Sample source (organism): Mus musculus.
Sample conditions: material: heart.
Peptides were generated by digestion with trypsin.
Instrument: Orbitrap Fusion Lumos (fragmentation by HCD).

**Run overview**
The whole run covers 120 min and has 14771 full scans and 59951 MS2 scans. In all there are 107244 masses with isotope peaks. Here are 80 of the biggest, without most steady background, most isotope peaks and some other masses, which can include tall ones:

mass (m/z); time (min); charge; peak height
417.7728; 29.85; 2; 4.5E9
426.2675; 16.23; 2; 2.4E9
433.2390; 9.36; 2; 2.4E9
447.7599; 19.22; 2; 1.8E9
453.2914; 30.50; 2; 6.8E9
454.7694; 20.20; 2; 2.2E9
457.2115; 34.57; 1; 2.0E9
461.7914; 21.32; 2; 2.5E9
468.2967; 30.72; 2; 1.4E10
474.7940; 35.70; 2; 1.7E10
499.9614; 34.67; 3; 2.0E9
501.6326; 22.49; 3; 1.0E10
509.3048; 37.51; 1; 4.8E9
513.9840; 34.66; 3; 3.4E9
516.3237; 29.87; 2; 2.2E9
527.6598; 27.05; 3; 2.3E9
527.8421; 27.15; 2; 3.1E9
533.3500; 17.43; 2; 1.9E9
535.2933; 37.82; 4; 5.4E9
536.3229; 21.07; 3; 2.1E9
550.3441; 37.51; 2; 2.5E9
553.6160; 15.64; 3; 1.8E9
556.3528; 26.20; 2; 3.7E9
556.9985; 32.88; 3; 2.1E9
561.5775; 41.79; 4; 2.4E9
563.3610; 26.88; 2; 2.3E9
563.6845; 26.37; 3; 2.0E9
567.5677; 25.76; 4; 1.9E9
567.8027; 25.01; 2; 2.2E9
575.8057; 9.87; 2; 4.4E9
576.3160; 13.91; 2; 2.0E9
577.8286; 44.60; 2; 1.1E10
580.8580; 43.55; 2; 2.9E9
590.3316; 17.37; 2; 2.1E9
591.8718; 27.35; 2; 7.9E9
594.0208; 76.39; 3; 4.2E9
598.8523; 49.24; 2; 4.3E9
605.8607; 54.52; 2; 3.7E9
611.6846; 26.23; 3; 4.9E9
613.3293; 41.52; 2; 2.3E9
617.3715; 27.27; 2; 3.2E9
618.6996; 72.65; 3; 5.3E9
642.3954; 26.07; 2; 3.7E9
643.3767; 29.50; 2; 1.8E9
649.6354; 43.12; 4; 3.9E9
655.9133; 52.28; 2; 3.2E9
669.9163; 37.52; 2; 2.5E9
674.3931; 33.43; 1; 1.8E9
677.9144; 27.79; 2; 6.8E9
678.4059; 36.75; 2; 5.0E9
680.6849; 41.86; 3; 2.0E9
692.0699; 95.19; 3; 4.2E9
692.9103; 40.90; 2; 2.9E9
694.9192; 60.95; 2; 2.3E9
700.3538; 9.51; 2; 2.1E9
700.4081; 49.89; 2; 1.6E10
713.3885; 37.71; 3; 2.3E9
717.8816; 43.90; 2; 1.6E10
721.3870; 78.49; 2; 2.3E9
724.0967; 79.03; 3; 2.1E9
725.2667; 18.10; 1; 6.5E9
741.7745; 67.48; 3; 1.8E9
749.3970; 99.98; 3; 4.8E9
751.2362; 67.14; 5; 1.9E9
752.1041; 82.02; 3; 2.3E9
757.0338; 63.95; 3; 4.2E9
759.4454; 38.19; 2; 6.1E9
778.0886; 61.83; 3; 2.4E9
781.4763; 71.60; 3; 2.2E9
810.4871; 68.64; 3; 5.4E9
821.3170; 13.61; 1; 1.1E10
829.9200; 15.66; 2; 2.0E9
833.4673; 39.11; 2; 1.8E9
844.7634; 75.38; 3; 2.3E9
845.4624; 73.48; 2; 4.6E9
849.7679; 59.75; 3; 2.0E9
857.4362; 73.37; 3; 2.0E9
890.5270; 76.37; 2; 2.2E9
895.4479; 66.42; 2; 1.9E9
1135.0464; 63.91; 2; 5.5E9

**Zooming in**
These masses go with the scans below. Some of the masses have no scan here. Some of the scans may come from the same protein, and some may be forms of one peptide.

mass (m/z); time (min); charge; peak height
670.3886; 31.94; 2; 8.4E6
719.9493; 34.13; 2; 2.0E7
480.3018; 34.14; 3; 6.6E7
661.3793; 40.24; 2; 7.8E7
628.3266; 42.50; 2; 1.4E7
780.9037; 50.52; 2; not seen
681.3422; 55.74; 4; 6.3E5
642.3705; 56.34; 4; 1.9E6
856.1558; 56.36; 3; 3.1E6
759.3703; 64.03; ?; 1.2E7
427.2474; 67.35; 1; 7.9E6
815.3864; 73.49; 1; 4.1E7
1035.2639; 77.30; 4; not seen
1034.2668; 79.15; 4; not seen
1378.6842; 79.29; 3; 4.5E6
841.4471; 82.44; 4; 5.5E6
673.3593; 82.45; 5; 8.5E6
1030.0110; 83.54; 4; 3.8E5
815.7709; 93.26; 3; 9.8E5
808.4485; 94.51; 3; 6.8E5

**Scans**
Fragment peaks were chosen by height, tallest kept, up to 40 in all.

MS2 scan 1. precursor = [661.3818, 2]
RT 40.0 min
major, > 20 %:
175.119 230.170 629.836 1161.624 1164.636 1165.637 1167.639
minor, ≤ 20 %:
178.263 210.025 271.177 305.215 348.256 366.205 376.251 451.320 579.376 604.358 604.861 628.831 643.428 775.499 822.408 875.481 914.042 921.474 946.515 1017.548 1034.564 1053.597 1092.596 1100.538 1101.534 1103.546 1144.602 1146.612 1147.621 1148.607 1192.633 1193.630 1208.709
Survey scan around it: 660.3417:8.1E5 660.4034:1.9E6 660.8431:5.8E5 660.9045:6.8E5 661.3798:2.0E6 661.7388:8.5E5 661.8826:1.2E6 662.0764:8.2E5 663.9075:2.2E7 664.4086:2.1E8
Explained peaks:
- y1 +R, 175.119
- y8, 875.481
- y9 +A, 946.515
- b1 +(+304.21)-A, 376.251
- b6, 822.408
- b7 +V, 921.474
- b8 +L, 1034.564
- y2-NH3, 271.177
- a1, 348.256
- cleaved tag, 305.215
Likeliest peptide: (+304.21)-AAGTC(+57.02)GVLLR (confidence 0.99)

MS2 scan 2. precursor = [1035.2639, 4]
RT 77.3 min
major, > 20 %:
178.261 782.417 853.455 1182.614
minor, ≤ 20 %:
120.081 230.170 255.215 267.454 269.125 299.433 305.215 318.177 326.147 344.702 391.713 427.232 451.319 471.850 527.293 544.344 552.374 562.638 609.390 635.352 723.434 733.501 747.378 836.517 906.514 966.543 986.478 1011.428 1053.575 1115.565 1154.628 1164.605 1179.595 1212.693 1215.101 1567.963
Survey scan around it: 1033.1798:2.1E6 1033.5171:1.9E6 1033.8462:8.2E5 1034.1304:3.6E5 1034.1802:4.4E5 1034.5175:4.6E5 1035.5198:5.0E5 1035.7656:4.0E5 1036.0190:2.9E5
Explained peaks:
- y1 +K(+304.21), 451.319
- y2 +T, 552.374
- y3 +G, 609.390
- y4 +N, 723.434
- y5 +L, 836.517
- y8 +SW(+3.99)V, 1212.693
- y18^2+, 1115.565
- y20^2+ +GA, 1179.595
- b3 +(+304.21)-IGC(+57.02), 635.352
- b4 +F, 782.417
- b5 +A, 853.455
- b6 +L, 966.543
- b7 +S, 1053.575
- b8 +E, 1182.614
- b8-H2O, 1164.605
- a8, 1154.628
- internal PGN, 269.125
- internal PGNG, 326.147
- immonium F, 120.081
- cleaved tag, 305.215
Likeliest peptide: (+304.21)-IGC(+57.02)FALSEPGNGSDAGAASTTAREEGDSW(+3.99)VLNGTK(+304.21) (confidence 0.35)

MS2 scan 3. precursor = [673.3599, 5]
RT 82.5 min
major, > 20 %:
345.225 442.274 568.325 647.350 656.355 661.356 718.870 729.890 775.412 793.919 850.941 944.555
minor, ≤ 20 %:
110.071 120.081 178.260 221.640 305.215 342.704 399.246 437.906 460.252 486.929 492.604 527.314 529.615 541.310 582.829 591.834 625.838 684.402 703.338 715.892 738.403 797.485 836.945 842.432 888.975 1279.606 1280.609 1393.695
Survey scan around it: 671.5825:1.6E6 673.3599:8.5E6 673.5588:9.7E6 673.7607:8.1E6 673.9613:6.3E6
Explained peaks:
- y3 +LGR, 345.225
- y4 +D, 460.252
- y6 +NE, 703.338
- y7^2+ +K(+304.21), 568.325
- y8^2+ +D, 625.838
- y9^2+ +A, 661.356
- y10^2+ +D, 718.870
- y11^2+ +L, 775.412
- y13^2+ +NL, 888.975
- b1 +(+304.21)-H, 442.274
- b1^2+, 221.640
- b3 +LE, 684.402
- b3^2+, 342.704
- b4 +I, 797.485
- b4^2+, 399.246
- b5 +F, 944.555
- b6^2+ +H, 541.310
- b7^2+ +T, 591.834
- b8^2+ +E, 656.355
- b8^3+, 437.906
- b9^2+ +F, 729.890
- b9^3+, 486.929
- b10^2+ +Q, 793.919
- b10^3+, 529.615
- b11^2+ +N, 850.941
- b7-H2O^2+, 582.829
- b8-H2O^2+, 647.350
- b11-NH3^2+, 842.432
- immonium H, 110.071
- immonium F, 120.081
- cleaved tag, 305.215
Likeliest peptide: (+304.21)-HLEIFHTEFQNLLDADK(+304.21)NEDLGR (confidence 0.99)

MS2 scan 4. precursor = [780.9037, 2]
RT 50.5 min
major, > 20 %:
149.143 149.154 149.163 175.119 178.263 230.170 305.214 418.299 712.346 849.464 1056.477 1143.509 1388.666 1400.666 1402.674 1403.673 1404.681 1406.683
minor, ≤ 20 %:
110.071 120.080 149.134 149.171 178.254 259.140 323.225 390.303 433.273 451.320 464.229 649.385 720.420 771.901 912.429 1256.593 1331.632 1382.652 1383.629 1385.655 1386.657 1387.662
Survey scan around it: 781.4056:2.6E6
Explained peaks:
- y1 +R, 175.119
- y4 +GMT, 464.229
- y6 +FT, 712.346
- y8 +AE, 912.429
- y10 +GS, 1056.477
- y11 +S, 1143.509
- b1 +(+304.21)-L, 418.299
- b4 +SGS, 649.385
- b5 +A, 720.420
- b6 +E, 849.464
- y2-NH3, 259.140
- a1, 390.303
- precursor-H2O^2+, 771.901
- immonium F, 120.080
- cleaved tag, 305.214
Likeliest peptide: (+304.21)-LSGSAEFTGMTR (confidence 0.99)

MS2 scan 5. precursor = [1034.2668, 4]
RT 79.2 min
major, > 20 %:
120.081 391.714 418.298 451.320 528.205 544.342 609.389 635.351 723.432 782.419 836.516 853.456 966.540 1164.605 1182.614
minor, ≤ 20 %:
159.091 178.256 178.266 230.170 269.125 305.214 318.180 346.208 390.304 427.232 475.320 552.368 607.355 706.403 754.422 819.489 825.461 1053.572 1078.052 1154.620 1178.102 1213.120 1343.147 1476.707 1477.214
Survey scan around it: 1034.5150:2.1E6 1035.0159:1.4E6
Explained peaks:
- y1 +K(+304.21), 451.320
- y2 +T, 552.368
- y3 +G, 609.389
- y4 +N, 723.432
- y5 +L, 836.516
- y17^2+, 1078.052
- y21^2+, 1213.120
- y27^2+, 1476.707
- b1 +(+304.21)-I, 418.298
- b2 +G, 475.320
- b3 +C(+57.02), 635.351
- b4 +F, 782.419
- b5 +A, 853.456
- b6 +L, 966.540
- b7 +S, 1053.572
- b8 +E, 1182.614
- y4-NH3, 706.403
- y5-NH3, 819.489
- b8-H2O, 1164.605
- a1, 390.304
- a3, 607.355
- a4, 754.422
- a5, 825.461
- a8, 1154.620
- internal PGN, 269.125
- internal PGNGSD, 528.205
- immonium F, 120.081
- immonium W, 159.091
- cleaved tag, 305.214
- y27^2+ isotope, 1477.214
Likeliest peptide: (+304.21)-IGC(+57.02)FALSEPGNGSDAGAASTTAREEGDSWVLNGTK(+304.21) (confidence 0.90)

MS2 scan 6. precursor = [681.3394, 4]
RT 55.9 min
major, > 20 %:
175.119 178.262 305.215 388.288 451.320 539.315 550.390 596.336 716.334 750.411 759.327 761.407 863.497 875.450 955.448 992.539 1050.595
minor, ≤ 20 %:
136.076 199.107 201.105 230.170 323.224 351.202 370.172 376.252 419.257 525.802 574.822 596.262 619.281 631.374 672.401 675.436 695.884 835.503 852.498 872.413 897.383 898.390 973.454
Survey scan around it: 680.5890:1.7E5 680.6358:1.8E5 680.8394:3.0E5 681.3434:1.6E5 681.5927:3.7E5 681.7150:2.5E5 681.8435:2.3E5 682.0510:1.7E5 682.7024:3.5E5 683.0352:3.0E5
Explained peaks:
- y1 +R, 175.119
- y6, 619.281
- y7 +P, 716.334
- y8^2+ +K(+304.21), 574.822
- y10^2+ +EL, 695.884
- y11^2+ +M, 761.407
- y13^2+ +PM, 875.450
- b5, 596.262
- b6 +Y, 759.327
- b7 +I, 872.413
- b8 +T, 973.454
- b8-H2O, 955.448
- internal ELK(+304.21), 675.436
- immonium Y, 136.076
- cleaved tag, 305.215
Likeliest peptide: IC(+57.02)ANHYITPMMELK(+304.21)PNAGSDR (confidence 0.99)

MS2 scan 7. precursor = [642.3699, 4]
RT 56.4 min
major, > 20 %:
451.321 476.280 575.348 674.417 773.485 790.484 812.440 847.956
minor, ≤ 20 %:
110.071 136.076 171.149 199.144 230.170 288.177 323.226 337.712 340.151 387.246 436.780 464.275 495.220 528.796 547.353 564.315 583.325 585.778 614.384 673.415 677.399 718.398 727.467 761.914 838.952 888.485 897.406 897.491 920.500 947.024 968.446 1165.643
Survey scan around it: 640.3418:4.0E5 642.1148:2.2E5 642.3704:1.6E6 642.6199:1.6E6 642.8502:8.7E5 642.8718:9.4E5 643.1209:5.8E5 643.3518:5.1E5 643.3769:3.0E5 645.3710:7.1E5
Explained peaks:
- y1 +K(+304.21), 451.321
- y2 +Y, 614.384
- y3 +L, 727.467
- y7, 1165.643
- y7^2+, 583.325
- y9^2+ +NR, 718.398
- y10^2+ +S, 761.914
- y11^2+ +T, 812.440
- y12^2+ +A, 847.956
- y13^2+ +V, 897.491
- y14^2+ +V, 947.024
- b2 +(+304.21)-NG, 476.280
- b3 +V, 575.348
- b4 +V, 674.417
- b5 +V, 773.485
- b15^2+, 920.500
- y12-H2O^2+, 838.952
- y13-H2O^2+, 888.485
- a3, 547.353
- internal VV-CO, 171.149
- internal VV, 199.144
- immonium Y, 136.076
Likeliest peptide: (+304.21)-NGVVVVATSNRPPEDLYK(+304.21) (confidence 0.99)

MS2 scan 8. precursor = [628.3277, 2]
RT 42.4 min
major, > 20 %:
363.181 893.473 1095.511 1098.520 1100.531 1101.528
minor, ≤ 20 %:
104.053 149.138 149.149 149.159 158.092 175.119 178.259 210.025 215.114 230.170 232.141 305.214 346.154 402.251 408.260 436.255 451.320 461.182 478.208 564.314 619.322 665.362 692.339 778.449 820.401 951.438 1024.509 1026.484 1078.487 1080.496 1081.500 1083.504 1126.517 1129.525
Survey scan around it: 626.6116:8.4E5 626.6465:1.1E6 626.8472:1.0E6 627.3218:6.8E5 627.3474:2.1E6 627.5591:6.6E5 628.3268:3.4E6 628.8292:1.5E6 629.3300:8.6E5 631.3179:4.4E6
Explained peaks:
- y1 +R, 175.119
- y2 +G, 232.141
- y3 +M, 363.181
- y4 +D, 478.208
- y6 +TL, 692.339
- y7 +Q, 820.401
- b1 +(+304.21)-M, 436.255
- b2 +Q, 564.314
- b3 +T, 665.362
- b4 +L, 778.449
- b5 +D, 893.473
- b6 +M, 1024.509
- y1-NH3, 158.092
- y2-NH3, 215.114
- y3-NH3, 346.154
- y4-NH3, 461.182
- a1, 408.260
- precursor-H2O^2+, 619.322
- immonium M, 104.053
- cleaved tag, 305.214
Likeliest peptide: (+304.21)-MQTLDMGR (confidence 0.99)

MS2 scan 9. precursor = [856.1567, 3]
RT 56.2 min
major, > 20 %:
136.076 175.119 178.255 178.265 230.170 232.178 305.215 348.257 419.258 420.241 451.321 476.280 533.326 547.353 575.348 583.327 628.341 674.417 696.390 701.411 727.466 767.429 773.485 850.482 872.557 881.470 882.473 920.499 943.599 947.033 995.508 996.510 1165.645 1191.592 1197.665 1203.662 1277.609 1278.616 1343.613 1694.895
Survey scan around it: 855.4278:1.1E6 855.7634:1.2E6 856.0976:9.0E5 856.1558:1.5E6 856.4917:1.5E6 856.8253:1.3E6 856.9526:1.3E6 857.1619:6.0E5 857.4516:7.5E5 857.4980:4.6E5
Same neutral mass as scan 7, at another charge and at about the same time. The peaks in common include that scan's b4, b5, b15^2+, y1, y3, y7, y7^2+ and y14^2+.
Explained peaks:
- y1 +K(+304.21), 451.321
- y3 +LY, 727.466
- y7, 1165.645
- y7^2+, 583.327
- y12, 1694.895
- y14^2+ +VV, 947.033
- b1 +(+304.21)-N, 419.258
- b2 +G, 476.280
- b3 +V, 575.348
- b4 +V, 674.417
- b5 +V, 773.485
- b6 +V, 872.557
- b7 +A, 943.599
- b11^2+, 701.411
- b15^2+, 920.499
- a3, 547.353
- precursor-NH3^3+, 850.482
- immonium Y, 136.076
- cleaved tag, 305.215
Likeliest peptide: (+304.21)-NGVVVVATSNRPPEDLYK(+304.21) (confidence 0.99)

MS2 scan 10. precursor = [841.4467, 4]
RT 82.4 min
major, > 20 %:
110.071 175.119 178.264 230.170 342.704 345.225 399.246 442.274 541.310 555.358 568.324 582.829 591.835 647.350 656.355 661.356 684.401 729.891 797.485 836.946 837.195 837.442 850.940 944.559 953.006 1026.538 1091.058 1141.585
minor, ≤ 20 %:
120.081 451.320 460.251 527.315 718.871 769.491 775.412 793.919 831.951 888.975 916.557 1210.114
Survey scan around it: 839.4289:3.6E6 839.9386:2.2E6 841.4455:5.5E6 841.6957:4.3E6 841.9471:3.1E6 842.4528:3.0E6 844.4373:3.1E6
The same neutral mass as scan 3, in a different charge state and at about the same time. Shared peaks include scan 3's b11^2+, y3, y4, y7^2+, y9^2+, y10^2+, y11^2+ and y13^2+.
Explained peaks:
- y1 +R, 175.119
- y3 +LG, 345.225
- y4 +D, 460.251
- y7^2+ +K(+304.21)NE, 568.324
- y9^2+ +AD, 661.356
- y10^2+ +D, 718.871
- y11^2+ +L, 775.412
- y12^2+ +L, 831.951
- y13^2+ +N, 888.975
- y14^2+ +Q, 953.006
- y15^2+ +F, 1026.538
- y16^2+ +E, 1091.058
- y17^2+ +T, 1141.585
- y18^2+ +H, 1210.114
- b1 +(+304.21)-H, 442.274
- b2 +L, 555.358
- b3 +E, 684.401
- b3^2+, 342.704
- b4 +I, 797.485
- b4^2+, 399.246
- b5 +F, 944.559
- b6^2+ +H, 541.310
- b7^2+ +T, 591.835
- b8^2+ +E, 656.355
- b9^2+ +F, 729.891
- b10^2+ +Q, 793.919
- b11^2+ +N, 850.940
- b7-H2O^2+, 582.829
- b8-H2O^2+, 647.350
- a4, 769.491
- a5, 916.557
- precursor-H2O^4+, 836.946
- precursor-NH3^4+, 837.195
- immonium H, 110.071
- immonium F, 120.081
- precursor-NH3^4+ isotope, 837.442
Likeliest peptide: (+304.21)-HLEIFHTEFQNLLDADK(+304.21)NEDLGR (confidence 0.99)

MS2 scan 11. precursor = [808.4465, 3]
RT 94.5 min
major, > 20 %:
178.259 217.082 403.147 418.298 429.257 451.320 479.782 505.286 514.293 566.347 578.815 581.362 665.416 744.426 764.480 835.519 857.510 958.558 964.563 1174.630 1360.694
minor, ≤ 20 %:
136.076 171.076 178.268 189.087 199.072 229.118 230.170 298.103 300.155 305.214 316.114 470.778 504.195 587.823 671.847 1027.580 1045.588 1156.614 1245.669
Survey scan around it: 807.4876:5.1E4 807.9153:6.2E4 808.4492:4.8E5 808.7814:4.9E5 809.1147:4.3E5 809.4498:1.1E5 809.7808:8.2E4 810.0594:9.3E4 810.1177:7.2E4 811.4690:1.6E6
Explained peaks:
- y1 +K(+304.21), 451.320
- y2 +D, 566.347
- y3 +V, 665.416
- y4 +V, 764.480
- y5 +A, 835.519
- y6 +E, 964.563
- b1 +(+304.21)-L, 418.298
- b2 +Y, 581.362
- b3 +Y, 744.426
- b4 +L, 857.510
- b5 +T, 958.558
- b6 +S, 1045.588
- b7 +E, 1174.630
- b8 +A, 1245.669
- b9 +D, 1360.694
- b6-H2O, 1027.580
- b7-H2O, 1156.614
- internal TS-H2O, 171.076
- internal TS, 189.087
- internal SE-H2O, 199.072
- internal SE, 217.082
- internal VE, 229.118
- internal EAD-H2O, 298.103
- internal VEA, 300.155
- internal EAD, 316.114
- internal SEAD, 403.147
- immonium Y, 136.076
- cleaved tag, 305.214
Likeliest peptide: (+304.21)-LYYLTSEADVEAVVDK(+304.21) (confidence 0.99)

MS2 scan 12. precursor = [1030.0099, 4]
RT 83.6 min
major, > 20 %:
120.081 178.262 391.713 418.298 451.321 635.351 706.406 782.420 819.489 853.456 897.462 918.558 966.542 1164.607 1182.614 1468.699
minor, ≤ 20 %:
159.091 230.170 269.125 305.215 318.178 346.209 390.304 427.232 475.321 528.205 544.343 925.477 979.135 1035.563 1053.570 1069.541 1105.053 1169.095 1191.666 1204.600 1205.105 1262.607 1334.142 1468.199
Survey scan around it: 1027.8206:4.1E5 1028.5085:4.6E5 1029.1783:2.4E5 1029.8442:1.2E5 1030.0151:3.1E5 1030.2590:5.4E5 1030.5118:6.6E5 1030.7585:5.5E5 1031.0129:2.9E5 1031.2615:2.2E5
Against scan 5, the neutral mass is about 17.03 Da lighter. Recurring here: that scan's b2, b3, b4, b5, b6, b7, b8 and y1. Moved by the same mass, divided by the ion's charge: that scan's y4 to 706.406, y5 to 819.489, y17^2+ to 1069.541, y21^2+ to 1204.600, y27^2+ to 1468.199.
Explained peaks:
- y1 +K(+304.21), 451.321
- y4 +N(-17.03)GT, 706.406
- y5 +L, 819.489
- y6 +V, 918.558
- y8 +SW, 1191.666
- y17^2+, 1069.541
- y18^2+ +A, 1105.053
- y20^2+ +GA, 1169.095
- y21^2+ +A, 1204.600
- y24^2+ +GSD, 1334.142
- y27^2+ +PGN, 1468.199
- y27^3+, 979.135
- b1 +(+304.21)-I, 418.298
- b2 +G, 475.321
- b3 +C(+57.02), 635.351
- b4 +F, 782.420
- b5 +A, 853.456
- b6 +L, 966.542
- b7 +S, 1053.570
- b8 +E, 1182.614
- b7-H2O, 1035.563
- b8-H2O, 1164.607
- a1, 390.304
- internal PGN, 269.125
- internal PGNGSD, 528.205
- immonium F, 120.081
- immonium W, 159.091
- cleaved tag, 305.215
- y21^2+ isotope, 1205.105
- y27^2+ isotope, 1468.699
Likeliest peptide: (+304.21)-IGC(+57.02)FALSEPGNGSDAGAASTTAREEGDSWVLN(-17.03)GTK(+304.21) (confidence 0.70)

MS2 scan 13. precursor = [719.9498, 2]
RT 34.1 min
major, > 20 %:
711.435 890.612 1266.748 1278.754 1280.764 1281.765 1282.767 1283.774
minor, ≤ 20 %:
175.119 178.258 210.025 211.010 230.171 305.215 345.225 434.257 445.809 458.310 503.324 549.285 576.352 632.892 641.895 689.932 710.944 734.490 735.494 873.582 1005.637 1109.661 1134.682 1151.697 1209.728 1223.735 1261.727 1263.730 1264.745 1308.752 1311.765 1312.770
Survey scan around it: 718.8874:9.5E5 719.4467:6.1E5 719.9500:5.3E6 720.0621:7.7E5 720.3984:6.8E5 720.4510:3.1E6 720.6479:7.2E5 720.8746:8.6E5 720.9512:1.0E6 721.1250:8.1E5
Explained peaks:
- y1 +R, 175.119
- y3 +GI, 345.225
- y4 +L, 458.310
- y5 +K(+304.21), 890.612
- y5^2+, 445.809
- y6 +D, 1005.637
- y6^2+, 503.324
- b1 +(+304.21)-E, 434.257
- b2 +D, 549.285
- b5 +K(+304.21)LG, 1151.697
- b5^2+, 576.352
- b6^2+ +I, 632.892
- y5-NH3, 873.582
- precursor-H2O^2+, 710.944
- precursor-NH3^2+, 711.435
- cleaved tag, 305.215
Likeliest peptide: (+304.21)-EDK(+304.21)LGIR (confidence 0.99)

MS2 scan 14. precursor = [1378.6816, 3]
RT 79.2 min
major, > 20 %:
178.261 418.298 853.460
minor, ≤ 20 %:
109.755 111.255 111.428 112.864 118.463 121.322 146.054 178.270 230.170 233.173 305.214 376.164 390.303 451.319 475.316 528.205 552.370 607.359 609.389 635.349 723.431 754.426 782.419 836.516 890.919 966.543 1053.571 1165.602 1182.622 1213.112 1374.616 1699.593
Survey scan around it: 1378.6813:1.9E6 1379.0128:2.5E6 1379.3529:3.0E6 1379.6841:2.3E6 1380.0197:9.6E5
Same neutral mass as scan 5, at another charge and at about the same time. Recurring here: that scan's b7, b8, y1, y2, y3, y4, y5 and y21^2+.
Explained peaks:
- y1 +K(+304.21), 451.319
- y2 +T, 552.370
- y3 +G, 609.389
- y4 +N, 723.431
- y5 +L, 836.516
- y21^2+, 1213.112
- b1 +(+304.21)-I, 418.298
- b2 +G, 475.316
- b3 +C(+57.02), 635.349
- b4 +F, 782.419
- b5 +A, 853.460
- b6 +L, 966.543
- b7 +S, 1053.571
- b8 +E, 1182.622
- a1, 390.303
- a3, 607.359
- a4, 754.426
- internal PGNGSD, 528.205
- cleaved tag, 305.214
Likeliest peptide: (+304.21)-IGC(+57.02)FALSEPGNGSDAGAASTTAREEGDSWVLNGTK(+304.21) (confidence 0.90)

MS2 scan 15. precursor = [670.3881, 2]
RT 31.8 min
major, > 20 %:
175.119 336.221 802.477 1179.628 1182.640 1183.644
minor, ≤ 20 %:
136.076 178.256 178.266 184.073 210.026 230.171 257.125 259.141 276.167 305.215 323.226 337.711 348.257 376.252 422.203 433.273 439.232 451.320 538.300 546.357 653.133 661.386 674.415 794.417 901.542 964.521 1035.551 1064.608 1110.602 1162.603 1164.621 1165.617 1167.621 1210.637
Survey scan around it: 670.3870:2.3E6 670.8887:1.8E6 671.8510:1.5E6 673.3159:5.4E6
Explained peaks:
- y1 +R, 175.119
- y2 +T, 276.167
- y3 +Y, 439.232
- y4 +V, 538.300
- y6 +QQ, 794.417
- y8 +GI, 964.521
- b1 +(+304.21)-A, 376.252
- b2 +G, 433.273
- b3 +I, 546.357
- b4 +Q, 674.415
- b5 +Q, 802.477
- b6 +V, 901.542
- b7 +Y, 1064.608
- y2-NH3, 259.141
- y3-NH3, 422.203
- a1, 348.257
- precursor-H2O^2+, 661.386
- immonium Y, 136.076
- cleaved tag, 305.215
Likeliest peptide: (+304.21)-AGIQQVYTR (confidence 0.99)

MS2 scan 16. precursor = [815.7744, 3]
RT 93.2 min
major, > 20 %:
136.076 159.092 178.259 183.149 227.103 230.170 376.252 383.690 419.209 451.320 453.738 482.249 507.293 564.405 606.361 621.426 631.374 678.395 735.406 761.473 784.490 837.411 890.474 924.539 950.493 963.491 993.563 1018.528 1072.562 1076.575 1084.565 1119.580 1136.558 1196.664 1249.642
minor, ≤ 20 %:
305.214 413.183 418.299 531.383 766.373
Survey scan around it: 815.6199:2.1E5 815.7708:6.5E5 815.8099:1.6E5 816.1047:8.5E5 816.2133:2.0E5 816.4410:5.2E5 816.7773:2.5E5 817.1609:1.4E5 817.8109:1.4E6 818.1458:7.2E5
Explained peaks:
- y1 +K(+304.21), 451.320
- y2 +I, 564.405
- y3 +G, 621.426
- y4 +Y, 784.490
- y7 +PEW, 1196.664
- b1 +(+304.21)-A, 376.252
- b4 +M(+15.99)QD, 766.373
- b5 +A, 837.411
- b6 +L, 950.493
- b8 +AD, 1136.558
- b9 +L, 1249.642
- b8-CH4SO, 1072.562
- internal PEW, 413.183
- immonium Y, 136.076
- immonium W, 159.092
- cleaved tag, 305.214
Likeliest peptide: (+304.21)-AM(+15.99)QDALADLPEWYGIK(+304.21) (confidence 0.99)

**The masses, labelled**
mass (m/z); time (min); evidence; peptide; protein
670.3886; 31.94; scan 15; (+304.21)-AGIQQVYTR; Cul1
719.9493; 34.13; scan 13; (+304.21)-EDK(+304.21)LGIR; Acads (or a close relative)
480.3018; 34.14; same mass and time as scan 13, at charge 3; (+304.21)-EDK(+304.21)LGIR; Acads (or a close relative)
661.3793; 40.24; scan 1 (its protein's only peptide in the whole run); (+304.21)-AAGTC(+57.02)GVLLR; Mrpl2 (rests on one peptide)
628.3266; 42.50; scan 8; (+304.21)-MQTLDMGR; Acads
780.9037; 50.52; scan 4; (+304.21)-LSGSAEFTGMTR; Lars2
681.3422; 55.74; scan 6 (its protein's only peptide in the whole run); IC(+57.02)ANHYITPMMELK(+304.21)PNAGSDR; Ranbp1 (rests on one peptide)
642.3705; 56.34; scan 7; (+304.21)-NGVVVVATSNRPPEDLYK(+304.21); Afg1l
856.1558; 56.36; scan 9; (+304.21)-NGVVVVATSNRPPEDLYK(+304.21); Afg1l
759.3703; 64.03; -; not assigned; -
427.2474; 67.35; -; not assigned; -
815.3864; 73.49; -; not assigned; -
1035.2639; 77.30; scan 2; (+304.21)-IGC(+57.02)FALSEPGNGSDAGAASTTAREEGDSW(+3.99)VLNGTK(+304.21) (only a guess); Acads, if the peptide is right
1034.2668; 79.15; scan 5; (+304.21)-IGC(+57.02)FALSEPGNGSDAGAASTTAREEGDSWVLNGTK(+304.21); Acads
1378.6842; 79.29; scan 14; (+304.21)-IGC(+57.02)FALSEPGNGSDAGAASTTAREEGDSWVLNGTK(+304.21); Acads
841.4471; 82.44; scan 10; (+304.21)-HLEIFHTEFQNLLDADK(+304.21)NEDLGR; Cul1
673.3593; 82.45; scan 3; (+304.21)-HLEIFHTEFQNLLDADK(+304.21)NEDLGR; Cul1
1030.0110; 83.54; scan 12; (+304.21)-IGC(+57.02)FALSEPGNGSDAGAASTTAREEGDSWVLN(-17.03)GTK(+304.21) (uncertain); Acads, if the peptide is right
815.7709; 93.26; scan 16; (+304.21)-AM(+15.99)QDALADLPEWYGIK(+304.21); Lars2
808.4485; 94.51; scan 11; (+304.21)-LYYLTSEADVEAVVDK(+304.21); Afg1l

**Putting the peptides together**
- Scans 3, 10 and 15: 2 peptides of Cullin-1 (Cul1, Q9WTX6). These scans cover residues 26-34 and 299-321 of its 776 residues.
- Scans 4 and 16: 2 peptides of Probable leucine--tRNA ligase, mitochondrial (Lars2, Q8VDC0). These scans cover residues 250-265 and 407-418 of its 902 residues.
- Scans 5, 8, 13 and 14: 3 peptides of Short-chain specific acyl-CoA dehydrogenase, mitochondrial (Acads, Q07417). These scans cover residues 149-183, 228-234 and 265-272 of its 412 residues. 1 of the peptides could also come from a close relative. Scans 2 and 12 may belong here too.
- Scans 7, 9 and 11: 2 peptides of AFG1-like ATPase (Afg1l, Q3V384). These scans cover residues 236-253 and 294-309 of its 480 residues.